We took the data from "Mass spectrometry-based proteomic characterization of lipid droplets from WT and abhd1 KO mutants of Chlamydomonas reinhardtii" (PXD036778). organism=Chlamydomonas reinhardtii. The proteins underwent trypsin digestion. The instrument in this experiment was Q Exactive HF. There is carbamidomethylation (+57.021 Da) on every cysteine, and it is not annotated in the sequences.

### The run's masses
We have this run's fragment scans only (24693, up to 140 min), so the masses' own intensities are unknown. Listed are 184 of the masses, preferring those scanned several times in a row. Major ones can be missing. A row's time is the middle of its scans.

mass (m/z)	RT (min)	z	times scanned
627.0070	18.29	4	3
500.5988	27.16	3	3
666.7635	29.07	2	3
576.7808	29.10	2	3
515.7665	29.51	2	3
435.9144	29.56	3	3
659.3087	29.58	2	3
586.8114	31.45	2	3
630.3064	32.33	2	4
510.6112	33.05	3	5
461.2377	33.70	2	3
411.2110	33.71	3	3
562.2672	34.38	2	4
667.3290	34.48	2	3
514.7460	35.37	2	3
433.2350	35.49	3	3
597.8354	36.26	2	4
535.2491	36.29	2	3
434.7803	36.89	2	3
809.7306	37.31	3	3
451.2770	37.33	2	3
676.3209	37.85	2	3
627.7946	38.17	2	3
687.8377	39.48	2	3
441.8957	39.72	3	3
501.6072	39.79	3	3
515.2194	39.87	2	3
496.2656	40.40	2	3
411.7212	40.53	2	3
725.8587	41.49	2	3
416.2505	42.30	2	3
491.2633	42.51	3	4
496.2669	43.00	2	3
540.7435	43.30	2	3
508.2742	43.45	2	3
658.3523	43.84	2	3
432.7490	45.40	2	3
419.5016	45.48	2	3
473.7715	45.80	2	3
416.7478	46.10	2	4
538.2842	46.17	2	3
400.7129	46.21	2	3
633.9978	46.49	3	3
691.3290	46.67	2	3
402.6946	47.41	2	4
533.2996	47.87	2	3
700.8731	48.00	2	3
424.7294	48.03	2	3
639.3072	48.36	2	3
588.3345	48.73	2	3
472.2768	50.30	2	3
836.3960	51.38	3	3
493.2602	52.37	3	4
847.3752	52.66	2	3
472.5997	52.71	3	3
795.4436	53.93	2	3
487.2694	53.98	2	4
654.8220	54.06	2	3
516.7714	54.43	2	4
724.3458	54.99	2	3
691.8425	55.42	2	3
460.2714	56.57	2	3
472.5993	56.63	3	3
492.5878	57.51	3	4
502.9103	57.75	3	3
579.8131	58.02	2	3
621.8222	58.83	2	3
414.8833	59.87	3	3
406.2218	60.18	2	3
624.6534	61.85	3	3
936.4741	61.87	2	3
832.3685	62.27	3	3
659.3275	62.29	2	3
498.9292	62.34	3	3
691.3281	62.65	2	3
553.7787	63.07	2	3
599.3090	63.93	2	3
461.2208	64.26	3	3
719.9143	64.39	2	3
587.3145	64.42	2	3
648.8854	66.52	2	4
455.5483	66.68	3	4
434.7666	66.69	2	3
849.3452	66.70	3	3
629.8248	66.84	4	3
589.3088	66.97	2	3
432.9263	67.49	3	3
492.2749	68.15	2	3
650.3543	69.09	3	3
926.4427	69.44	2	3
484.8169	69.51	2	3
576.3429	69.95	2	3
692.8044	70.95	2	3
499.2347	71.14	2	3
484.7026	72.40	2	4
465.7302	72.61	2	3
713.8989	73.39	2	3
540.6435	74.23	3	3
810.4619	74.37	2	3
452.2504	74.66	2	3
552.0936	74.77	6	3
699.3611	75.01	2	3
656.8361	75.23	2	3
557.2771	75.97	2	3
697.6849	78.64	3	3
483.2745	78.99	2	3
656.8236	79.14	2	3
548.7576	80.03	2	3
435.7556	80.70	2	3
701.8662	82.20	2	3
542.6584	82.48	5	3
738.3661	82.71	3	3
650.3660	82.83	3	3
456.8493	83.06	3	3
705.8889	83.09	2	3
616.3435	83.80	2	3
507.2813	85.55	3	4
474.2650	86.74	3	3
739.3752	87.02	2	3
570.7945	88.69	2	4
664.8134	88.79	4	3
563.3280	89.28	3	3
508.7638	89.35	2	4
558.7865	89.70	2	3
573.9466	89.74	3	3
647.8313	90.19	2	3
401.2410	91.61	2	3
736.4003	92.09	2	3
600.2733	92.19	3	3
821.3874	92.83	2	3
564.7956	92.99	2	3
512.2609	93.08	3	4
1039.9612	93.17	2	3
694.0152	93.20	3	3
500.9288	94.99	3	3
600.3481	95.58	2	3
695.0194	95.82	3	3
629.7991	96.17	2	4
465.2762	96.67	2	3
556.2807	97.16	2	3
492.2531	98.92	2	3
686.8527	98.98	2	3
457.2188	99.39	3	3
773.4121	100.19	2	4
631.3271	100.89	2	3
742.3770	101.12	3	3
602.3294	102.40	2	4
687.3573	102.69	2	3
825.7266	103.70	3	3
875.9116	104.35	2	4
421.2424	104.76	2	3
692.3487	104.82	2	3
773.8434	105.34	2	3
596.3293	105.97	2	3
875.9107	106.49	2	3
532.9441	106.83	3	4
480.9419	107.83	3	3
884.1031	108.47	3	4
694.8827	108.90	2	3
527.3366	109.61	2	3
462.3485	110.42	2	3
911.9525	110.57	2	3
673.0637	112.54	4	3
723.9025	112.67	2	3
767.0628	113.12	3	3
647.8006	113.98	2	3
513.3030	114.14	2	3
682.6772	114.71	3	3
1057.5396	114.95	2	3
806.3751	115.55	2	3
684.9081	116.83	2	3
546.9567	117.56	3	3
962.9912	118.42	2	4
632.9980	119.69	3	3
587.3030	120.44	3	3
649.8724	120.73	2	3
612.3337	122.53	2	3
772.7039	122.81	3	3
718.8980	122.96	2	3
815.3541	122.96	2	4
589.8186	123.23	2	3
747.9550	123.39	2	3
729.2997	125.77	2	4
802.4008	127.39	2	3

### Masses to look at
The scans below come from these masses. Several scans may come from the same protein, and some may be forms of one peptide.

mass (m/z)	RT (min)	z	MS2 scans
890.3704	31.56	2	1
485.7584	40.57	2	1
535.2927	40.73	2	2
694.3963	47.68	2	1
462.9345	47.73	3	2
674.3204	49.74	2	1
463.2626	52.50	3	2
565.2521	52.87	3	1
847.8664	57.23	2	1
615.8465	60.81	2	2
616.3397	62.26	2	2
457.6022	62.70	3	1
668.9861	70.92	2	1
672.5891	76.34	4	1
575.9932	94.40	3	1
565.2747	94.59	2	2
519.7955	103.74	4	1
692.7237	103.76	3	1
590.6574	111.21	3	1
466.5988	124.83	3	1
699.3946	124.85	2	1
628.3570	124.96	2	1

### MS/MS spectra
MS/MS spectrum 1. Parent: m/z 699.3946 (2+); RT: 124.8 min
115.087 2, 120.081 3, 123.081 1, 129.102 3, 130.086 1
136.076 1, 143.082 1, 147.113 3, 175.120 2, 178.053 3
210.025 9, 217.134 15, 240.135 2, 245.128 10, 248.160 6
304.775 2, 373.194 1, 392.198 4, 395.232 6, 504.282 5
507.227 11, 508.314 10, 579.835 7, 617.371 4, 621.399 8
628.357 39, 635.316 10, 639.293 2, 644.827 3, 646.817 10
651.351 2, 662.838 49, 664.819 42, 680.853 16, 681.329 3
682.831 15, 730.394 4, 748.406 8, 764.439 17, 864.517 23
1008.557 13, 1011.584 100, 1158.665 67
Match: AAPFFDKLLFTK, almost certain, 99%
Source protein: Long-chain-fatty-acid--CoA ligase (CHLRE_13g566650v5, A0A2K3CZB8)
Ions assigned: y1 = 147.113, y2 = 248.160, y3 = 395.232, y4 = 508.314, y5 = 621.399, y7 = 864.517, y8 = 1011.584, y9 = 1158.665, y9^2+ = 579.835, y10^2+ = 628.357, b2 = 143.082, b3 = 240.135, y1-H2O = 129.102, y1-NH3 = 130.086, a2 = 115.087, int. PF-CO = 217.134, int. PF = 245.128, int. PFF = 392.198, int. FDKL = 504.282, int. PFFD = 507.227, int. PFFDK = 635.316, int. PFFDKL = 748.406, imm F = 120.081

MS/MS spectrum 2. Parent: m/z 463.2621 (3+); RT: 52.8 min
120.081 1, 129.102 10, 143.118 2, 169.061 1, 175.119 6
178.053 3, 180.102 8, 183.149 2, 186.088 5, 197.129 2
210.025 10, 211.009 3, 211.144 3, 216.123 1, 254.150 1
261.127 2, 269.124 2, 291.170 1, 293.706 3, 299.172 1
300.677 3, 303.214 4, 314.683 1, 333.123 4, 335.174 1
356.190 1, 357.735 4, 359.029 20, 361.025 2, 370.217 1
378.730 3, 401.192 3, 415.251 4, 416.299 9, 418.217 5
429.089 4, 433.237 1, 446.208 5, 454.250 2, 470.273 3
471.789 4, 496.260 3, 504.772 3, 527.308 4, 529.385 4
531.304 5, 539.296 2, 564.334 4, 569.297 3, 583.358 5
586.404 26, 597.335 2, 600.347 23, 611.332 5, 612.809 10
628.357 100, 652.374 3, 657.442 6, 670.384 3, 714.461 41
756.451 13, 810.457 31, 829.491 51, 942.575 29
Match: IM(+15.99)GQIN(+0.98)GAGLIKR, almost certain, 99%
Source protein: Long-chain-fatty-acid--CoA ligase (CHLRE_13g566650v5, A0A2K3CZB8)
Ions assigned: y1 = 175.119, y2 = 303.214, y3 = 416.299, y4 = 529.385, y5 = 586.404, y5^2+ = 293.706, y6 = 657.442, y7 = 714.461, y7^2+ = 357.735, y8 = 829.491, y8^2+ = 415.251, y9 = 942.575, y9^2+ = 471.789, y11^2+ = 564.334, b2 = 261.127, b4 = 446.208, y10-NH3^2+ = 527.308, b2-CH4SO = 197.129, b3-CH4SO = 254.150, int. GAG = 186.088, int. GQI = 299.172, int. M(+15.99)GQ = 333.123

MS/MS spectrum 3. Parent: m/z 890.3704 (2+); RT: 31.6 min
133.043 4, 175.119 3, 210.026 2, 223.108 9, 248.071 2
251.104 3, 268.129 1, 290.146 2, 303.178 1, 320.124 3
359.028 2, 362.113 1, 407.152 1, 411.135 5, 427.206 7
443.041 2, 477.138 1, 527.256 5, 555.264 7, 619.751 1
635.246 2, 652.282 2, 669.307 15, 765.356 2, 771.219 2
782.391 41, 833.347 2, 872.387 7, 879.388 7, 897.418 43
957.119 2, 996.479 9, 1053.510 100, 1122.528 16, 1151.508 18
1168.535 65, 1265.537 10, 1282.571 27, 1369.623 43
Match: SYCSNN(+0.98)GVDLNQHDR, almost certain, 99%
Source protein: Long-chain-fatty-acid--CoA ligase (CHLRE_13g566650v5, A0A2K3CZB8)
Ions assigned: y1 = 175.119, y2 = 290.146, y3 = 427.206, y4 = 555.264, y5 = 669.307, y6 = 782.391, y7 = 897.418, y8 = 996.479, y9 = 1053.510, y9^2+ = 527.256, y10 = 1168.535, y11 = 1282.571, y12 = 1369.623, b2 = 251.104, b3 = 411.135, y5-NH3 = 652.282, y6-NH3 = 765.356, y10-NH3 = 1151.508, y11-NH3 = 1265.537, a2 = 223.108, int. CS = 248.071, int. CSN = 362.113, int. CSNN(+0.98) = 477.138, imm C(cam) = 133.043

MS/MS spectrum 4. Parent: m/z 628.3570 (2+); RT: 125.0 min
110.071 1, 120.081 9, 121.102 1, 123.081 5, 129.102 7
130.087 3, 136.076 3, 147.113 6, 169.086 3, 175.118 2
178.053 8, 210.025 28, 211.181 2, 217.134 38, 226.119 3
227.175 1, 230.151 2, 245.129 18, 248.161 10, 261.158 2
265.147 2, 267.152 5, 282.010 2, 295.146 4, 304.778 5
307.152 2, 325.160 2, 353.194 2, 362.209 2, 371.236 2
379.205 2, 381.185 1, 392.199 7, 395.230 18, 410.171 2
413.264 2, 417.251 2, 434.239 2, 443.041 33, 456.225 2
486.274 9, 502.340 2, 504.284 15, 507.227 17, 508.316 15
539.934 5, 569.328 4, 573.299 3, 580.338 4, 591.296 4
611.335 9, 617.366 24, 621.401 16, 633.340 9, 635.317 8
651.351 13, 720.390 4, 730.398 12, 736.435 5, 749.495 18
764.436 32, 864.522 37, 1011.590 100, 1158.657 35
Against scan 1, the neutral mass is about 142.08 Da lighter. Recurring here: that scan's y1, y2, y3, y4, y5, y7, y8 and y9.
Match: PFFDKLLFTK, almost certain, 99%
Source protein: Long-chain-fatty-acid--CoA ligase (CHLRE_13g566650v5, A0A2K3CZB8)
Ions assigned: y1 = 147.113, y2 = 248.161, y3 = 395.230, y4 = 508.316, y5 = 621.401, y6 = 749.495, y7 = 864.522, y8 = 1011.590, y9 = 1158.657, b2 = 245.129, b3 = 392.199, b4 = 507.227, b5 = 635.317, y1-H2O = 129.102, y1-NH3 = 130.087, y2-H2O = 230.151, b6-H2O = 730.398, a2 = 217.134, int. LL = 227.175, int. FF-CO = 267.152, int. FF = 295.146, int. LFT = 362.209, int. FFD = 410.171, int. KLLF = 502.340, int. FDKL = 504.284, imm F = 120.081

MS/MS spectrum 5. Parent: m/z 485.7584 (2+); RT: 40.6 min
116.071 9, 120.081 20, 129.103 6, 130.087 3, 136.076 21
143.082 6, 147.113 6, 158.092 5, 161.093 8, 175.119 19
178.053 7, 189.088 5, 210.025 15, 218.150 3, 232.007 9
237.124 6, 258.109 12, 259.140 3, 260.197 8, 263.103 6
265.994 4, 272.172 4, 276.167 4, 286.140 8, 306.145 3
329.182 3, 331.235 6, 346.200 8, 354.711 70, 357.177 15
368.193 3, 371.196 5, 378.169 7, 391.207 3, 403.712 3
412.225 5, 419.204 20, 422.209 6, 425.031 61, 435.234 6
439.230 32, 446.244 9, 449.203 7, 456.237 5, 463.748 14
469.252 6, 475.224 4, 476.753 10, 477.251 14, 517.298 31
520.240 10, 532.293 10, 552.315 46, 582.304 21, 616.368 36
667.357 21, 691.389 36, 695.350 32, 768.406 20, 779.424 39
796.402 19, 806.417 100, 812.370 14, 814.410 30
Match: FDRIYTR, almost certain, 99%
Source protein: Long-chain-fatty-acid--CoA ligase (CHLRE_13g566650v5, A0A2K3CZB8)
Ions assigned: y1 = 175.119, y2 = 276.167, y3 = 439.230, y4 = 552.315, y5^2+ = 354.711, y6^2+ = 412.225, b2 = 263.103, b3 = 419.204, b4 = 532.293, b5 = 695.350, b6 = 796.402, y1-NH3 = 158.092, y2-NH3 = 259.140, y5-NH3 = 691.389, y5-NH3^2+ = 346.200, y6-NH3 = 806.417, y6-NH3^2+ = 403.712, a3 = 391.207, a5 = 667.357, a6 = 768.406, prec-H2O^2+ = 476.753, prec-NH3^2+ = 477.251, imm F = 120.081, imm Y = 136.076

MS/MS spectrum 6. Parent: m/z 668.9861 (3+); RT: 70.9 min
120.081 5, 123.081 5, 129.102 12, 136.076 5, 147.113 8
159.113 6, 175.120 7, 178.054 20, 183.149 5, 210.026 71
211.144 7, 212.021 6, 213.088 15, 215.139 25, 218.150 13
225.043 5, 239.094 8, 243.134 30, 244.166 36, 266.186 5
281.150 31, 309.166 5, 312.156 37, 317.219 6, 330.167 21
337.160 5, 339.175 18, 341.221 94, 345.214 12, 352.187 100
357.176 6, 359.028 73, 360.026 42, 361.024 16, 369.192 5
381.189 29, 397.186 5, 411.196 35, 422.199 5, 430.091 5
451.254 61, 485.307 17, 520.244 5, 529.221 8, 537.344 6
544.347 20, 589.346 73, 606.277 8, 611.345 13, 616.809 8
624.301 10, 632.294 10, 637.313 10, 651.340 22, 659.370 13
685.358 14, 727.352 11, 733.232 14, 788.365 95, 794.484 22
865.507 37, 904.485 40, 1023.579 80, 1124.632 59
Match: LESVPDMNCDALDAKTPK as its M+1 isotope, almost certain, 99%
Source protein: Long-chain-fatty-acid--CoA ligase (CHLRE_13g566650v5, A0A2K3CZB8)
Ions assigned: y1 = 147.113, y2 = 244.166, y3 = 345.214, y5 = 544.347, y6 = 659.370, y14^2+ = 788.365, b2 = 243.134, b3 = 330.167, y1-H2O = 129.102, b3-H2O = 312.156, a2 = 215.139, int. PDMNCD = 733.232

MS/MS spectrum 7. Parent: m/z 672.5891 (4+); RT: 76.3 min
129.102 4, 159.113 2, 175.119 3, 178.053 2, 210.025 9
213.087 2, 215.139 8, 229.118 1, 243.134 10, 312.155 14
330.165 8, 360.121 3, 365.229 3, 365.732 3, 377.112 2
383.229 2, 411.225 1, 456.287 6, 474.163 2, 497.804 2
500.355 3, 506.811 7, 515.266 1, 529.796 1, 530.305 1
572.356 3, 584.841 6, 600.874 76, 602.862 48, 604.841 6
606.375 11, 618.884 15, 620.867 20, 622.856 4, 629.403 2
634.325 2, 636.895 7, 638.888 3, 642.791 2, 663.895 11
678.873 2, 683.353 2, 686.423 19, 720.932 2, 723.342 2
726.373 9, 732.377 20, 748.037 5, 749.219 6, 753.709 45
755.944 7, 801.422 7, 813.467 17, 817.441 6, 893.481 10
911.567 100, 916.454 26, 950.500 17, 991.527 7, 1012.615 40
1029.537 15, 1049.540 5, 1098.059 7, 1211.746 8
Match: LESVPDM(+15.99)NCDALDAKTPKGEVLIR, almost certain, 99%
Source protein: Long-chain-fatty-acid--CoA ligase (CHLRE_13g566650v5, A0A2K3CZB8)
Ions assigned: y1 = 175.119, y4 = 500.355, y5 = 629.403, y6 = 686.423, y8 = 911.567, y8^2+ = 456.287, y9 = 1012.615, y9^2+ = 506.811, y11 = 1211.746, y11^2+ = 606.375, y12^2+ = 663.895, y14^2+ = 755.944, y15^2+ = 813.467, y16^2+ = 893.481, y17^2+ = 950.500, y20^3+ = 753.709, b2 = 243.134, b3 = 330.165, y9-H2O^2+ = 497.804, b3-H2O = 312.155, b4-H2O = 411.225, a2 = 215.139, int. PD = 213.087, int. LD = 229.118, int. PDM(+15.99) = 360.121, int. DM(+15.99)N = 377.112, int. PDM(+15.99)N = 474.163, int. PDM(+15.99)NCD = 749.219

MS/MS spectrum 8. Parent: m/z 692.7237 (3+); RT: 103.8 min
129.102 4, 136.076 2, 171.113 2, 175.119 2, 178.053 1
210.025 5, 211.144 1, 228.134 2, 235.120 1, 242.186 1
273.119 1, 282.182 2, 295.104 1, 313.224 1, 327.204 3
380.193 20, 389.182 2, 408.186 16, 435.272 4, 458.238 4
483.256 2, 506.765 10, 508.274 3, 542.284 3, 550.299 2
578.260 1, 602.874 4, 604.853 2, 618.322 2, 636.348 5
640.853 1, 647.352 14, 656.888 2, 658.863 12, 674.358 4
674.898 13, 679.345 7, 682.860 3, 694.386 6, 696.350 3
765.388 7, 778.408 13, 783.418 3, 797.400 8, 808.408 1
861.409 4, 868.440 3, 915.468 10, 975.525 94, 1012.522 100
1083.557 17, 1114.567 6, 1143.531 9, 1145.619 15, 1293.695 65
Match: IKAVVSGGAPLAPHVEDFLR, almost certain, 99%
Source protein: Long-chain-fatty-acid--CoA ligase (CHLRE_13g566650v5, A0A2K3CZB8)
Ions assigned: y1 = 175.119, y3 = 435.272, y4 = 550.299, y5 = 679.345, y6 = 778.408, y7 = 915.468, y7^2+ = 458.238, y8 = 1012.522, y8^2+ = 506.765, y9 = 1083.557, y9^2+ = 542.284, y11 = 1293.695, y11^2+ = 647.352, b2 = 242.186, b3 = 313.224, y12-NH3^2+ = 674.358, int. AV = 171.113, int. PL = 211.144, int. PH = 235.120, int. SGGA = 273.119, int. APL = 282.182, int. PHVED = 578.260

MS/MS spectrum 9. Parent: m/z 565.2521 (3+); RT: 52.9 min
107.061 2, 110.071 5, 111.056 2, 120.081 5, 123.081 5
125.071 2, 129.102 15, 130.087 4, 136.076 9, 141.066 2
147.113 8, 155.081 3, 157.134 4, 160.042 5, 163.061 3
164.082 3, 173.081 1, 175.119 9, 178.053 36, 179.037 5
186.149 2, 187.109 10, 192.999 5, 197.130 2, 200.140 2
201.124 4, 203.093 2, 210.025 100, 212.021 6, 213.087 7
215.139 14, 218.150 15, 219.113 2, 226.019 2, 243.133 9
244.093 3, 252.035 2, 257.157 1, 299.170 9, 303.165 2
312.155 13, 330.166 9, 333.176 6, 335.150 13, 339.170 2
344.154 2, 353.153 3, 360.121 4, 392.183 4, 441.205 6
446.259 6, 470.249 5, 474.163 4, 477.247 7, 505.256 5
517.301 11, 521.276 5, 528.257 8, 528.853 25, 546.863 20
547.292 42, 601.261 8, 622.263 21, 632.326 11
Compared with scan 7, this peptide measures about 993.59 Da lighter. The peaks in common include scan 7's b2 and b3. Moved by the same mass: that scan's y11 to 218.150 (y2 here).
Match: LESVPDM(+15.99)NCDALDAK, almost certain, 99%
Source protein: Long-chain-fatty-acid--CoA ligase (CHLRE_13g566650v5, A0A2K3CZB8)
Ions assigned: y1 = 147.113, y2 = 218.150, y3 = 333.176, y4 = 446.259, y5 = 517.301, y6 = 632.326, b2 = 243.133, b3 = 330.166, y1-H2O = 129.102, y1-NH3 = 130.087, y2-H2O = 200.140, y2-NH3 = 201.124, b3-H2O = 312.155, a2 = 215.139

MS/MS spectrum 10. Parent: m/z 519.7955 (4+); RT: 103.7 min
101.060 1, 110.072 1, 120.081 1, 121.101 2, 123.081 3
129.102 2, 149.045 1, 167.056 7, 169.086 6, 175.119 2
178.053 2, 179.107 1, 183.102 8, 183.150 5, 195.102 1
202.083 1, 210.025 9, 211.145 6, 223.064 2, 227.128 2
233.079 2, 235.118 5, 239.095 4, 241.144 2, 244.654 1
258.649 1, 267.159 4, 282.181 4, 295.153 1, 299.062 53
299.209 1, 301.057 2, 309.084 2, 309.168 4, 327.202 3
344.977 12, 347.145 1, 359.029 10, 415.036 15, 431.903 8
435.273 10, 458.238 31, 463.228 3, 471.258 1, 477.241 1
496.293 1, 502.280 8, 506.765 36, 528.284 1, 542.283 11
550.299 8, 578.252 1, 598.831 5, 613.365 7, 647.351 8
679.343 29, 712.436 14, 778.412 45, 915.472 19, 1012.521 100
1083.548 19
Same neutral mass as scan 8, at another charge and at about the same time. Shared peaks include that scan's y6, y7, y7^2+, y8, y8^2+, y9, y9^2+ and y11^2+.
Match: IKAVVSGGAPLAPHVEDFLR, almost certain, 99%
Source protein: Long-chain-fatty-acid--CoA ligase (CHLRE_13g566650v5, A0A2K3CZB8)
Ions assigned: y1 = 175.119, y3 = 435.273, y4 = 550.299, y5 = 679.343, y6 = 778.412, y7 = 915.472, y7^2+ = 458.238, y8 = 1012.521, y8^2+ = 506.765, y9 = 1083.548, y9^2+ = 542.283, y10^2+ = 598.831, y11^2+ = 647.351, y11^3+ = 431.903, b8 = 712.436, int. PL-CO = 183.150, int. SGG = 202.083, int. PL = 211.145, int. PH = 235.118, int. APL = 282.181, int. KAV = 299.209, int. PHVE = 463.228, imm H = 110.072, imm F = 120.081

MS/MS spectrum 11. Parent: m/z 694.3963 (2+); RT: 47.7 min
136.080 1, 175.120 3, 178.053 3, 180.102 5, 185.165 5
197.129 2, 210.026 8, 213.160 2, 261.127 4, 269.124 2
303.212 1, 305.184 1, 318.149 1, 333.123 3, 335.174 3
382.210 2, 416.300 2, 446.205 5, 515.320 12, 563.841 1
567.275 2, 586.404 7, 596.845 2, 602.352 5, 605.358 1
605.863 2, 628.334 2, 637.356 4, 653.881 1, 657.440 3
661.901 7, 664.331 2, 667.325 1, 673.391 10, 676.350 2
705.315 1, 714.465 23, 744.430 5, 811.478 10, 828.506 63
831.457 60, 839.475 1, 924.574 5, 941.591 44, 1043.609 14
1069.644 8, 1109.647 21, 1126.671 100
Match: IM(+15.99)GQINGAGLIKR as its M+1 isotope, almost certain, 99%
Source protein: Long-chain-fatty-acid--CoA ligase (CHLRE_13g566650v5, A0A2K3CZB8)
Ions assigned: y1 = 175.120, y2 = 303.212, y3 = 416.300, y5 = 586.404, y6 = 657.440, y7 = 714.465, y8 = 828.506, y9 = 941.591, y10 = 1069.644, y11 = 1126.671, y11^2+ = 563.841, y12^2+ = 637.356, b2 = 261.127, b3 = 318.149, b4 = 446.205, y8-NH3 = 811.478, y9-NH3 = 924.574, y11-NH3 = 1109.647, y12-CH4SO^2+ = 605.358, b2-CH4SO = 197.129, b4-CH4SO = 382.210, prec-CH4SO^2+ = 661.901, int. M(+15.99)GQ = 333.123, y12-CH4SO^2+ 13C = 605.863

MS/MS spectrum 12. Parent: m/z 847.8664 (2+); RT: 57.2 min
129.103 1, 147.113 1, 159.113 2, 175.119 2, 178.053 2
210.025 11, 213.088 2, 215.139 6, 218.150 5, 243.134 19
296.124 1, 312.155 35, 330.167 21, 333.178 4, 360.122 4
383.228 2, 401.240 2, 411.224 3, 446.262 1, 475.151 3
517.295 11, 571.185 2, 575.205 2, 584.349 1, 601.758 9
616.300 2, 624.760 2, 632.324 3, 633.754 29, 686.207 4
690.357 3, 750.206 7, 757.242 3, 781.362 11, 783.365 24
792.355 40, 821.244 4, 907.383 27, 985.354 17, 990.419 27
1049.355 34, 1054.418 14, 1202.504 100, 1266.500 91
Against scan 9, this peptide measures about 0.98 Da heavier. Shared peaks include that scan's b2, b3, y1, y2, y3, y4, y5 and y6.
Match: LESVPDM(+15.99)N(+0.98)CDALDAK, almost certain, 99%
Source protein: Long-chain-fatty-acid--CoA ligase (CHLRE_13g566650v5, A0A2K3CZB8)
Ions assigned: y1 = 147.113, y2 = 218.150, y3 = 333.178, y4 = 446.262, y5 = 517.295, y6 = 632.324, y7 = 792.355, y8 = 907.383, y9 = 1054.418, y11 = 1266.500, y11^2+ = 633.754, b2 = 243.134, b3 = 330.167, y1-H2O = 129.103, y9-CH4SO = 990.419, y11-CH4SO = 1202.504, y11-CH4SO^2+ = 601.758, b3-H2O = 312.155, b4-H2O = 411.224, a2 = 215.139, int. PD = 213.088, int. PDM(+15.99) = 360.122, int. PDM(+15.99)N(+0.98) = 475.151, int. PDM(+15.99)N(+0.98)CD = 750.206

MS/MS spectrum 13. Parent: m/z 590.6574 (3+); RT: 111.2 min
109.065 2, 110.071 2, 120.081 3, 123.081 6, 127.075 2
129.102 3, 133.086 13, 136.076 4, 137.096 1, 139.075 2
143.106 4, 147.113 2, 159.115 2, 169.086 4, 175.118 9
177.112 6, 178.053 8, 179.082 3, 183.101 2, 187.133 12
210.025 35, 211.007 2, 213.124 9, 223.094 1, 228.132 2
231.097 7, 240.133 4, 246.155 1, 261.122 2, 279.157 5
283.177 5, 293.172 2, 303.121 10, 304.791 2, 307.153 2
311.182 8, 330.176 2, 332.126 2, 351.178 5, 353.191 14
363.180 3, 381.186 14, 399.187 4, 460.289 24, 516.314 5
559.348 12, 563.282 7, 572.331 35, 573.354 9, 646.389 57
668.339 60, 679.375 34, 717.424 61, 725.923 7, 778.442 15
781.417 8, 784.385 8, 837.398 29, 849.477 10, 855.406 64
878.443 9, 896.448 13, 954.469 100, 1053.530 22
Match: (+27.99)-GVM(+15.99)LTHTAVVASVITAR, highly likely, 85%; else something else, less likely, 15%
Source protein: Long-chain-fatty-acid--CoA ligase (CHLRE_13g566650v5, A0A2K3CZB8)
Ions assigned: y1 = 175.118, y2 = 246.155, y4 = 460.289, y5 = 559.348, y6 = 646.389, y7 = 717.424, b3 = 332.126, b8 = 855.406, b9 = 954.469, b10 = 1053.530, y3-NH3 = 330.176, b8-H2O = 837.398, imm H = 110.071

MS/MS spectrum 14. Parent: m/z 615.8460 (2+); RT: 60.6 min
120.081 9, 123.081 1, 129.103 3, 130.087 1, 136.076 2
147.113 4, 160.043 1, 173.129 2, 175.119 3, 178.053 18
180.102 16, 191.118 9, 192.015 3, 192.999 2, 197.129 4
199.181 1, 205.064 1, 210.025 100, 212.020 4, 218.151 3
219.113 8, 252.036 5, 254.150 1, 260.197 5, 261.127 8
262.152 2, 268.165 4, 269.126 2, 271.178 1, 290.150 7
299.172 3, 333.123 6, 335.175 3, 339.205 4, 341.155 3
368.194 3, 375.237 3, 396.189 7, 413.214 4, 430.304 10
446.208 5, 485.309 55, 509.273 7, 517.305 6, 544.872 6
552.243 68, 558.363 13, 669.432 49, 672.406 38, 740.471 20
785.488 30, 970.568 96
Compared with scan 2, the neutral mass is about 157.09 Da lighter. Shared peaks include that scan's b2 and b4. Shifted by that mass: that scan's y8 to 672.406 (y7 here), y9 to 785.488 (y8 here).
Match: IM(+15.99)GQINGAGLIK, almost certain, 99%
Source protein: Long-chain-fatty-acid--CoA ligase (CHLRE_13g566650v5, A0A2K3CZB8)
Ions assigned: y1 = 147.113, y2 = 260.197, y4 = 430.304, y6 = 558.363, y7 = 672.406, y8 = 785.488, y10 = 970.568, b2 = 261.127, b4 = 446.208, y1-H2O = 129.103, y1-NH3 = 130.087, b2-CH4SO = 197.129, b3-CH4SO = 254.150, a3 = 290.150, int. GQI = 299.172, int. M(+15.99)GQ = 333.123, int. GQIN = 413.214

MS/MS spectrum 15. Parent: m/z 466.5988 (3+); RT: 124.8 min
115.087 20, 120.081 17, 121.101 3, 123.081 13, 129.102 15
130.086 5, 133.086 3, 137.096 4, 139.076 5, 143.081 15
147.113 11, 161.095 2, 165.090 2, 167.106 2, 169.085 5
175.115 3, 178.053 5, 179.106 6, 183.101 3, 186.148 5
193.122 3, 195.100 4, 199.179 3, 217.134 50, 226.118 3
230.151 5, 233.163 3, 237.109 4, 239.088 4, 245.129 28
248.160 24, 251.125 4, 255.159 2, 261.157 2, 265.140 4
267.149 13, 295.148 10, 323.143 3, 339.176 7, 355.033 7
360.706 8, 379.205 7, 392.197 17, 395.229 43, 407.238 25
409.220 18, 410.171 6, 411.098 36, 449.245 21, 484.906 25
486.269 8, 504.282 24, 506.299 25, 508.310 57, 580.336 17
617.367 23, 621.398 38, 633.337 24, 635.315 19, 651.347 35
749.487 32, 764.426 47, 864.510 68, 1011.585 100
Same neutral mass as scan 1, at another charge and at about the same time. Recurring here: scan 1's b2, y1, y2, y3, y4, y5, y7 and y8.
Match: AAPFFDKLLFTK, almost certain, 99%
Source protein: Long-chain-fatty-acid--CoA ligase (CHLRE_13g566650v5, A0A2K3CZB8)
Ions assigned: y1 = 147.113, y2 = 248.160, y3 = 395.229, y4 = 508.310, y5 = 621.398, y6 = 749.487, y7 = 864.510, y8 = 1011.585, y8^2+ = 506.299, b2 = 143.081, y1-H2O = 129.102, y1-NH3 = 130.086, y2-H2O = 230.151, a2 = 115.087, int. PF-CO = 217.134, int. PF = 245.129, int. PFF = 392.197, int. FFD = 410.171, int. FDKL = 504.282, int. PFFDK = 635.315, imm F = 120.081

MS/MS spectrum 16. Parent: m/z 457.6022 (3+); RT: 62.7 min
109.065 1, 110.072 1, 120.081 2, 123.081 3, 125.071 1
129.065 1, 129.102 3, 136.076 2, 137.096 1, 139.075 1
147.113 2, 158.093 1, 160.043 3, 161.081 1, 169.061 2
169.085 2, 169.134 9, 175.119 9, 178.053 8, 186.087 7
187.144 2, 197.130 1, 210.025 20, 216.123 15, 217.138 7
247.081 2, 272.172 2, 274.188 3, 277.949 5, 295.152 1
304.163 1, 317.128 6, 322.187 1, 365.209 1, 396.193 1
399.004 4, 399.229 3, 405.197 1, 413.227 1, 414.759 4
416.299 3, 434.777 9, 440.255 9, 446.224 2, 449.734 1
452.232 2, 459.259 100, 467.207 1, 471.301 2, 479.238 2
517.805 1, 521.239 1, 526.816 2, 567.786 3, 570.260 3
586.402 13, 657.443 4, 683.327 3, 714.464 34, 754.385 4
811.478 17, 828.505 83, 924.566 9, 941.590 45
Compared with scan 2, the neutral mass is about 16.98 Da lighter. Shared peaks include that scan's y1, y3, y5, y6 and y7.
Match: IMGQINGAGLIKR, almost certain, 99%
Source protein: Long-chain-fatty-acid--CoA ligase (CHLRE_13g566650v5, A0A2K3CZB8)
Ions assigned: y1 = 175.119, y3 = 416.299, y5 = 586.402, y6 = 657.443, y7 = 714.464, y8 = 828.505, y8^2+ = 414.759, y9 = 941.590, y9^2+ = 471.301, y1-NH3 = 158.093, y8-NH3 = 811.478, y9-NH3 = 924.566, y10-NH3^2+ = 526.816, a2 = 217.138, int. GA = 129.065, int. GQ = 186.087, int. MGQ = 317.128

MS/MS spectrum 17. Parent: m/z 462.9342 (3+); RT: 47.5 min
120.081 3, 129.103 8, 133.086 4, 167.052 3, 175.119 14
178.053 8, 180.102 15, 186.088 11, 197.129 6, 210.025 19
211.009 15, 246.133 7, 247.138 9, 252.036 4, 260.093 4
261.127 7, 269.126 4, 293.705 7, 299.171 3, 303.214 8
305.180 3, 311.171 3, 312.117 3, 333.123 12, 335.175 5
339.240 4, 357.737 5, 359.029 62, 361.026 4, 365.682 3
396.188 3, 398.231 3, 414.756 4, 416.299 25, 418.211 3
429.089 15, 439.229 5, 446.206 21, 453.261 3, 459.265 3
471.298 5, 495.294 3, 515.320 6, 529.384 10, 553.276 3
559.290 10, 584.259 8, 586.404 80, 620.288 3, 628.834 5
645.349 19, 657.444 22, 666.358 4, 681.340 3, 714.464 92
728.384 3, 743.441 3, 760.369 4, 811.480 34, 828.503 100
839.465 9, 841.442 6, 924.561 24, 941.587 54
Against scan 2, this peptide measures about 0.98 Da lighter. Shared peaks include that scan's y2, y3, y4, y5, y5^2+, y6, y7 and y7^2+. Moved by the same mass, divided by the ion's charge: scan 2's y8 to 828.503, y8^2+ to 414.756, y9 to 941.587, y9^2+ to 471.298.
Match: IM(+15.99)GQINGAGLIKR, almost certain, 99%
Source protein: Long-chain-fatty-acid--CoA ligase (CHLRE_13g566650v5, A0A2K3CZB8)
Ions assigned: y1 = 175.119, y2 = 303.214, y3 = 416.299, y4 = 529.384, y5 = 586.404, y5^2+ = 293.705, y6 = 657.444, y7 = 714.464, y7^2+ = 357.737, y8 = 828.503, y8^2+ = 414.756, y9 = 941.587, y9^2+ = 471.298, b2 = 261.127, b4 = 446.206, b5 = 559.290, y8-NH3 = 811.480, y9-NH3 = 924.561, y12-NH3^2+ = 628.834, b2-CH4SO = 197.129, b5-CH4SO = 495.294, b7-CH4SO = 666.358, a4 = 418.211, int. GQ = 186.088, int. GQI = 299.171, int. M(+15.99)GQ = 333.123

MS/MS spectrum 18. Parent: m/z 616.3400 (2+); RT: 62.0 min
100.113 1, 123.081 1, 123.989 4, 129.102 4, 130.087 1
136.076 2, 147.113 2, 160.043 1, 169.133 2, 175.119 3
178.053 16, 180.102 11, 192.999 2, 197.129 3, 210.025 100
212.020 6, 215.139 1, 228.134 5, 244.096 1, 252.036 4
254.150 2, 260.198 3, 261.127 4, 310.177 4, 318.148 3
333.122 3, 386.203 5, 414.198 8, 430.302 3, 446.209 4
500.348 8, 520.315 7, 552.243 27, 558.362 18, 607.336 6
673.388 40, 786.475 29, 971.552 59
Relative to scan 14, this peptide measures about 0.99 Da heavier. Shared peaks include that scan's b2, b4, y1, y2, y4 and y6. Moved by the same mass: scan 14's y7 to 673.388, y8 to 786.475, y10 to 971.552.
Match: IM(+15.99)GQIN(+0.98)GAGLIK, almost certain, 99%
Source protein: Long-chain-fatty-acid--CoA ligase (CHLRE_13g566650v5, A0A2K3CZB8)
Ions assigned: y1 = 147.113, y2 = 260.198, y4 = 430.302, y6 = 558.362, y7 = 673.388, y8 = 786.475, y10 = 971.552, b2 = 261.127, b3 = 318.148, b4 = 446.209, y1-H2O = 129.102, y1-NH3 = 130.087, b2-CH4SO = 197.129, b3-CH4SO = 254.150, prec-H2O^2+ = 607.336, int. M(+15.99)GQ = 333.122, int. GQIN(+0.98) = 414.198

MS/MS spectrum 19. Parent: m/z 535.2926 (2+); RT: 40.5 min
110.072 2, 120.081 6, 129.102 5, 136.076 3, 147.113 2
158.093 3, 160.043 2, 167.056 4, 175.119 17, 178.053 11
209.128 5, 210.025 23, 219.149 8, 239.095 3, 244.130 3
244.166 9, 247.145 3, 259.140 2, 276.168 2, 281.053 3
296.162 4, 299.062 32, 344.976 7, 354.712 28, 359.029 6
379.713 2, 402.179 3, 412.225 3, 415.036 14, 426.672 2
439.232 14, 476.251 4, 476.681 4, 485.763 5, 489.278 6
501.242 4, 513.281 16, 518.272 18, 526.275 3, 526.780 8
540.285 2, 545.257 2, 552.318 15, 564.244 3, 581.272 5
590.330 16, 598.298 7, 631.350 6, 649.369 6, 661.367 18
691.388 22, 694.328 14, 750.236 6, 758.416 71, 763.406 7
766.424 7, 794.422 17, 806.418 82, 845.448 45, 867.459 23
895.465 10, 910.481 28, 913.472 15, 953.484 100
Compared with scan 5, this peptide measures about 99.07 Da heavier. The peaks in common include that scan's y1, y2, y3, y4, y5^2+ and y6^2+. Shifted by that mass: that scan's b3 to 518.272 (b4 here), b4 to 631.350 (b5 here), b5 to 794.422 (b6 here), b6 to 895.465 (b7 here).
Match: VFDRIYTR, almost certain, 99%
Source protein: Long-chain-fatty-acid--CoA ligase (CHLRE_13g566650v5, A0A2K3CZB8)
Ions assigned: y1 = 175.119, y2 = 276.168, y3 = 439.232, y4 = 552.318, y5^2+ = 354.712, y6^2+ = 412.225, y7^2+ = 485.763, b2 = 247.145, b4 = 518.272, b5 = 631.350, b6 = 794.422, b7 = 895.465, y1-NH3 = 158.093, y2-NH3 = 259.140, y5-NH3 = 691.388, y6-NH3 = 806.418, y7-NH3 = 953.484, b4-NH3 = 501.242, a2 = 219.149, a6 = 766.424, prec-NH3^2+ = 526.780, imm F = 120.081, imm Y = 136.076

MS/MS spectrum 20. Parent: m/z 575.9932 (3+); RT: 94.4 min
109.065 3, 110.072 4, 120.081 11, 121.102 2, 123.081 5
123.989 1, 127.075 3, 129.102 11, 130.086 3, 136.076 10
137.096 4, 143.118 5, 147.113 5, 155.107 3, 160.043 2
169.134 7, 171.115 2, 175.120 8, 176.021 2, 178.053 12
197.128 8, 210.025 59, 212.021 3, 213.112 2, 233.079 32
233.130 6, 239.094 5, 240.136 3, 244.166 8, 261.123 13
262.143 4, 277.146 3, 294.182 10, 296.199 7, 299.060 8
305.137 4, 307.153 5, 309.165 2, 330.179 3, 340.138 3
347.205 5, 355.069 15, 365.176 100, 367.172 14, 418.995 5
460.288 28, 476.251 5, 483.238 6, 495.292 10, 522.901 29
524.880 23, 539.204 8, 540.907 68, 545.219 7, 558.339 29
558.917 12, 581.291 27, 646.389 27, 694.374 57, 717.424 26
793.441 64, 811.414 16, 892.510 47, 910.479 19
Relative to scan 13, this peptide measures about 43.99 Da lighter. Shared peaks include scan 13's y1, y4, y6 and y7. Shifted by that mass: scan 13's b8 to 811.414, b9 to 910.479.
Match: GVMLTHTAVVASVITAR, highly likely, 90%
Source protein: Long-chain-fatty-acid--CoA ligase (CHLRE_13g566650v5, A0A2K3CZB8)
Ions assigned: y1 = 175.120, y3 = 347.205, y4 = 460.288, y6 = 646.389, y7 = 717.424, b8 = 811.414, b9 = 910.479, y3-NH3 = 330.179, a2 = 129.102, imm H = 110.072
Probably co-isolated: YPVVLSAEFK [z=2] - y1 = 147.113, b2 = 261.123, y2 = 294.182, y5 = 581.291, y6 = 694.374, y7 = 793.441, y8 = 892.510

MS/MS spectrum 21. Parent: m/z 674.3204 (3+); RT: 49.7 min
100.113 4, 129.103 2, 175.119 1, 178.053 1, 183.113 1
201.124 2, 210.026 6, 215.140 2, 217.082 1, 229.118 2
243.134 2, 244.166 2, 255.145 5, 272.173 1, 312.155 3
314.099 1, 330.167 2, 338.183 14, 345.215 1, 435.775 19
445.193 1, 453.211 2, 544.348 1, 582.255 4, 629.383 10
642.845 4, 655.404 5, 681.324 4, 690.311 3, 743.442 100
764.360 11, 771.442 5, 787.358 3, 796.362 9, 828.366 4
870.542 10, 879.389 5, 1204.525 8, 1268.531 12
Match: LESVPDM(+15.99)NCDALDAKTPK as its M+1 isotope, highly likely, 90%
Source protein: Long-chain-fatty-acid--CoA ligase (CHLRE_13g566650v5, A0A2K3CZB8)
Ions assigned: y2 = 244.166, y3 = 345.215, y5 = 544.348, y14^2+ = 796.362, b2 = 243.134, b3 = 330.167, y1-H2O = 129.103, y12-H2O^2+ = 681.324, y14-CH4SO^2+ = 764.360, y14-H2O^2+ = 787.358, b3-H2O = 312.155, a2 = 215.140

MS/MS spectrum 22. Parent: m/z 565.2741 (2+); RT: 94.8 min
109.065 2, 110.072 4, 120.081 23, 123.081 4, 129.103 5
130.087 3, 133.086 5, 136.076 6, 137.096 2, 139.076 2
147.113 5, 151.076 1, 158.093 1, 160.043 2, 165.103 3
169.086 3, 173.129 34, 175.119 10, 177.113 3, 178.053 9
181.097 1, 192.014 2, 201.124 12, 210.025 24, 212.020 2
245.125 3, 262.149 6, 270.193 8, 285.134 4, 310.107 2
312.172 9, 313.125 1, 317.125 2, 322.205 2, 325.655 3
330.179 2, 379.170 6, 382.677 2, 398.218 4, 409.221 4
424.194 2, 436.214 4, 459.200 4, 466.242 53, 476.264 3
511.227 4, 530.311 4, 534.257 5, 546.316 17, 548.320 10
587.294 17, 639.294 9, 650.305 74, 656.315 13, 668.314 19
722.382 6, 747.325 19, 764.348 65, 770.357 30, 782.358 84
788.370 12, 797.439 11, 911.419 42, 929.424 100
Match: SLFNW(+15.99)GFSR, highly likely, 90%
Source protein: Long-chain-fatty-acid--CoA ligase (CHLRE_13g566650v5, A0A2K3CZB8)
Ions assigned: y1 = 175.119, y2 = 262.149, y3 = 409.221, y4 = 466.242, y5 = 668.314, y6 = 782.358, y7 = 929.424, b2 = 201.124, y1-NH3 = 158.093, y2-NH3 = 245.125, y5-H2O = 650.305, y5-H2O^2+ = 325.655, y6-H2O = 764.348, y6-H2O^2+ = 382.677, y7-H2O = 911.419, b3-H2O = 330.179, a2 = 173.129, int. NW(+15.99) = 317.125, imm F = 120.081

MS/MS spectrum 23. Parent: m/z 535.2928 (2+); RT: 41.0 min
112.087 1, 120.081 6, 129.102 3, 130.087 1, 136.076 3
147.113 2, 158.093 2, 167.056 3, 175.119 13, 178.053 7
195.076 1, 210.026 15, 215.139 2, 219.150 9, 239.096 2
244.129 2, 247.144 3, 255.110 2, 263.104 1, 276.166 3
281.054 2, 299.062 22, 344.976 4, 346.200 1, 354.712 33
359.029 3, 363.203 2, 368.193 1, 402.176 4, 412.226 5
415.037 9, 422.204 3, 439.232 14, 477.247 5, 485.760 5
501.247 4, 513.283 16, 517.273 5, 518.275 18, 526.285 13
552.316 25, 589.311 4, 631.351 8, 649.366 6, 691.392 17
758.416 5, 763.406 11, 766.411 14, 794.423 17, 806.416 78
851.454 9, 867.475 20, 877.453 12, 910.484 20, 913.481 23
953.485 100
Same precursor as scan 19. Recurring here: that scan's b6, y1, y2, y3, y4, y5^2+, y6^2+ and y7^2+.
Match: VFDRIYTR, almost certain, 99%
Source protein: Long-chain-fatty-acid--CoA ligase (CHLRE_13g566650v5, A0A2K3CZB8)
Ions assigned: y1 = 175.119, y2 = 276.166, y3 = 439.232, y4 = 552.316, y5^2+ = 354.712, y6^2+ = 412.226, y7^2+ = 485.760, b2 = 247.144, b4 = 518.275, b5 = 631.351, b6 = 794.423, y1-NH3 = 158.093, y3-NH3 = 422.204, y5-NH3 = 691.392, y5-NH3^2+ = 346.200, y6-NH3 = 806.416, y7-NH3 = 953.485, y7-NH3^2+ = 477.247, b4-NH3 = 501.247, b7-H2O = 877.453, a2 = 219.150, prec-H2O^2+ = 526.285, int. FD = 263.104, imm R-NH3 = 112.087, imm F = 120.081, imm Y = 136.076

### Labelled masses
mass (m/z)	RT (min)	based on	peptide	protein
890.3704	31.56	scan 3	SYCSNN(+0.98)GVDLNQHDR	Long-chain-fatty-acid--CoA ligase (A0A2K3CZB8)
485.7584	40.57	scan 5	FDRIYTR	Long-chain-fatty-acid--CoA ligase (A0A2K3CZB8)
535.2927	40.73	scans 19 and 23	VFDRIYTR	Long-chain-fatty-acid--CoA ligase (A0A2K3CZB8)
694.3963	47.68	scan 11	IM(+15.99)GQINGAGLIKR as its M+1 isotope	Long-chain-fatty-acid--CoA ligase (A0A2K3CZB8)
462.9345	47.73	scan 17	IM(+15.99)GQINGAGLIKR	Long-chain-fatty-acid--CoA ligase (A0A2K3CZB8)
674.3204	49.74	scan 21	LESVPDM(+15.99)NCDALDAKTPK as its M+1 isotope	Long-chain-fatty-acid--CoA ligase (A0A2K3CZB8)
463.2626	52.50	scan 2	IM(+15.99)GQIN(+0.98)GAGLIKR	Long-chain-fatty-acid--CoA ligase (A0A2K3CZB8)
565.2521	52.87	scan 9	LESVPDM(+15.99)NCDALDAK	Long-chain-fatty-acid--CoA ligase (A0A2K3CZB8)
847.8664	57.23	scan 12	LESVPDM(+15.99)N(+0.98)CDALDAK	Long-chain-fatty-acid--CoA ligase (A0A2K3CZB8)
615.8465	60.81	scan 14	IM(+15.99)GQINGAGLIK	Long-chain-fatty-acid--CoA ligase (A0A2K3CZB8)
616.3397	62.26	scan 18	IM(+15.99)GQIN(+0.98)GAGLIK	Long-chain-fatty-acid--CoA ligase (A0A2K3CZB8)
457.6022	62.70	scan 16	IMGQINGAGLIKR	Long-chain-fatty-acid--CoA ligase (A0A2K3CZB8)
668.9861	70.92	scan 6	LESVPDMNCDALDAKTPK as its M+1 isotope	Long-chain-fatty-acid--CoA ligase (A0A2K3CZB8)
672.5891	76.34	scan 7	LESVPDM(+15.99)NCDALDAKTPKGEVLIR	Long-chain-fatty-acid--CoA ligase (A0A2K3CZB8)
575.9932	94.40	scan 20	GVMLTHTAVVASVITAR	Long-chain-fatty-acid--CoA ligase (A0A2K3CZB8)
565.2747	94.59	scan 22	SLFNW(+15.99)GFSR	Long-chain-fatty-acid--CoA ligase (A0A2K3CZB8)
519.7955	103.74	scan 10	IKAVVSGGAPLAPHVEDFLR	Long-chain-fatty-acid--CoA ligase (A0A2K3CZB8)
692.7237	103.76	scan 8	IKAVVSGGAPLAPHVEDFLR	Long-chain-fatty-acid--CoA ligase (A0A2K3CZB8)
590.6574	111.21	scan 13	(+27.99)-GVM(+15.99)LTHTAVVASVITAR	Long-chain-fatty-acid--CoA ligase (A0A2K3CZB8)
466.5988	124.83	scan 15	AAPFFDKLLFTK	Long-chain-fatty-acid--CoA ligase (A0A2K3CZB8)
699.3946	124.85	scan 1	AAPFFDKLLFTK	Long-chain-fatty-acid--CoA ligase (A0A2K3CZB8)
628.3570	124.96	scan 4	PFFDKLLFTK	Long-chain-fatty-acid--CoA ligase (A0A2K3CZB8)

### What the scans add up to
- Scans 1, 2, 3, 4, 5, 6, 7, 8, 9, 10, 11, 12, 13, 14, 15, 16, 17, 18, 19, 20, 21, 22 and 23: 13 peptides of Long-chain-fatty-acid--CoA ligase (CHLRE_13g566650v5, A0A2K3CZB8). These scans cover residues 241-272, 326-355, 369-380, 389-408 and 453-476 of its 672 residues.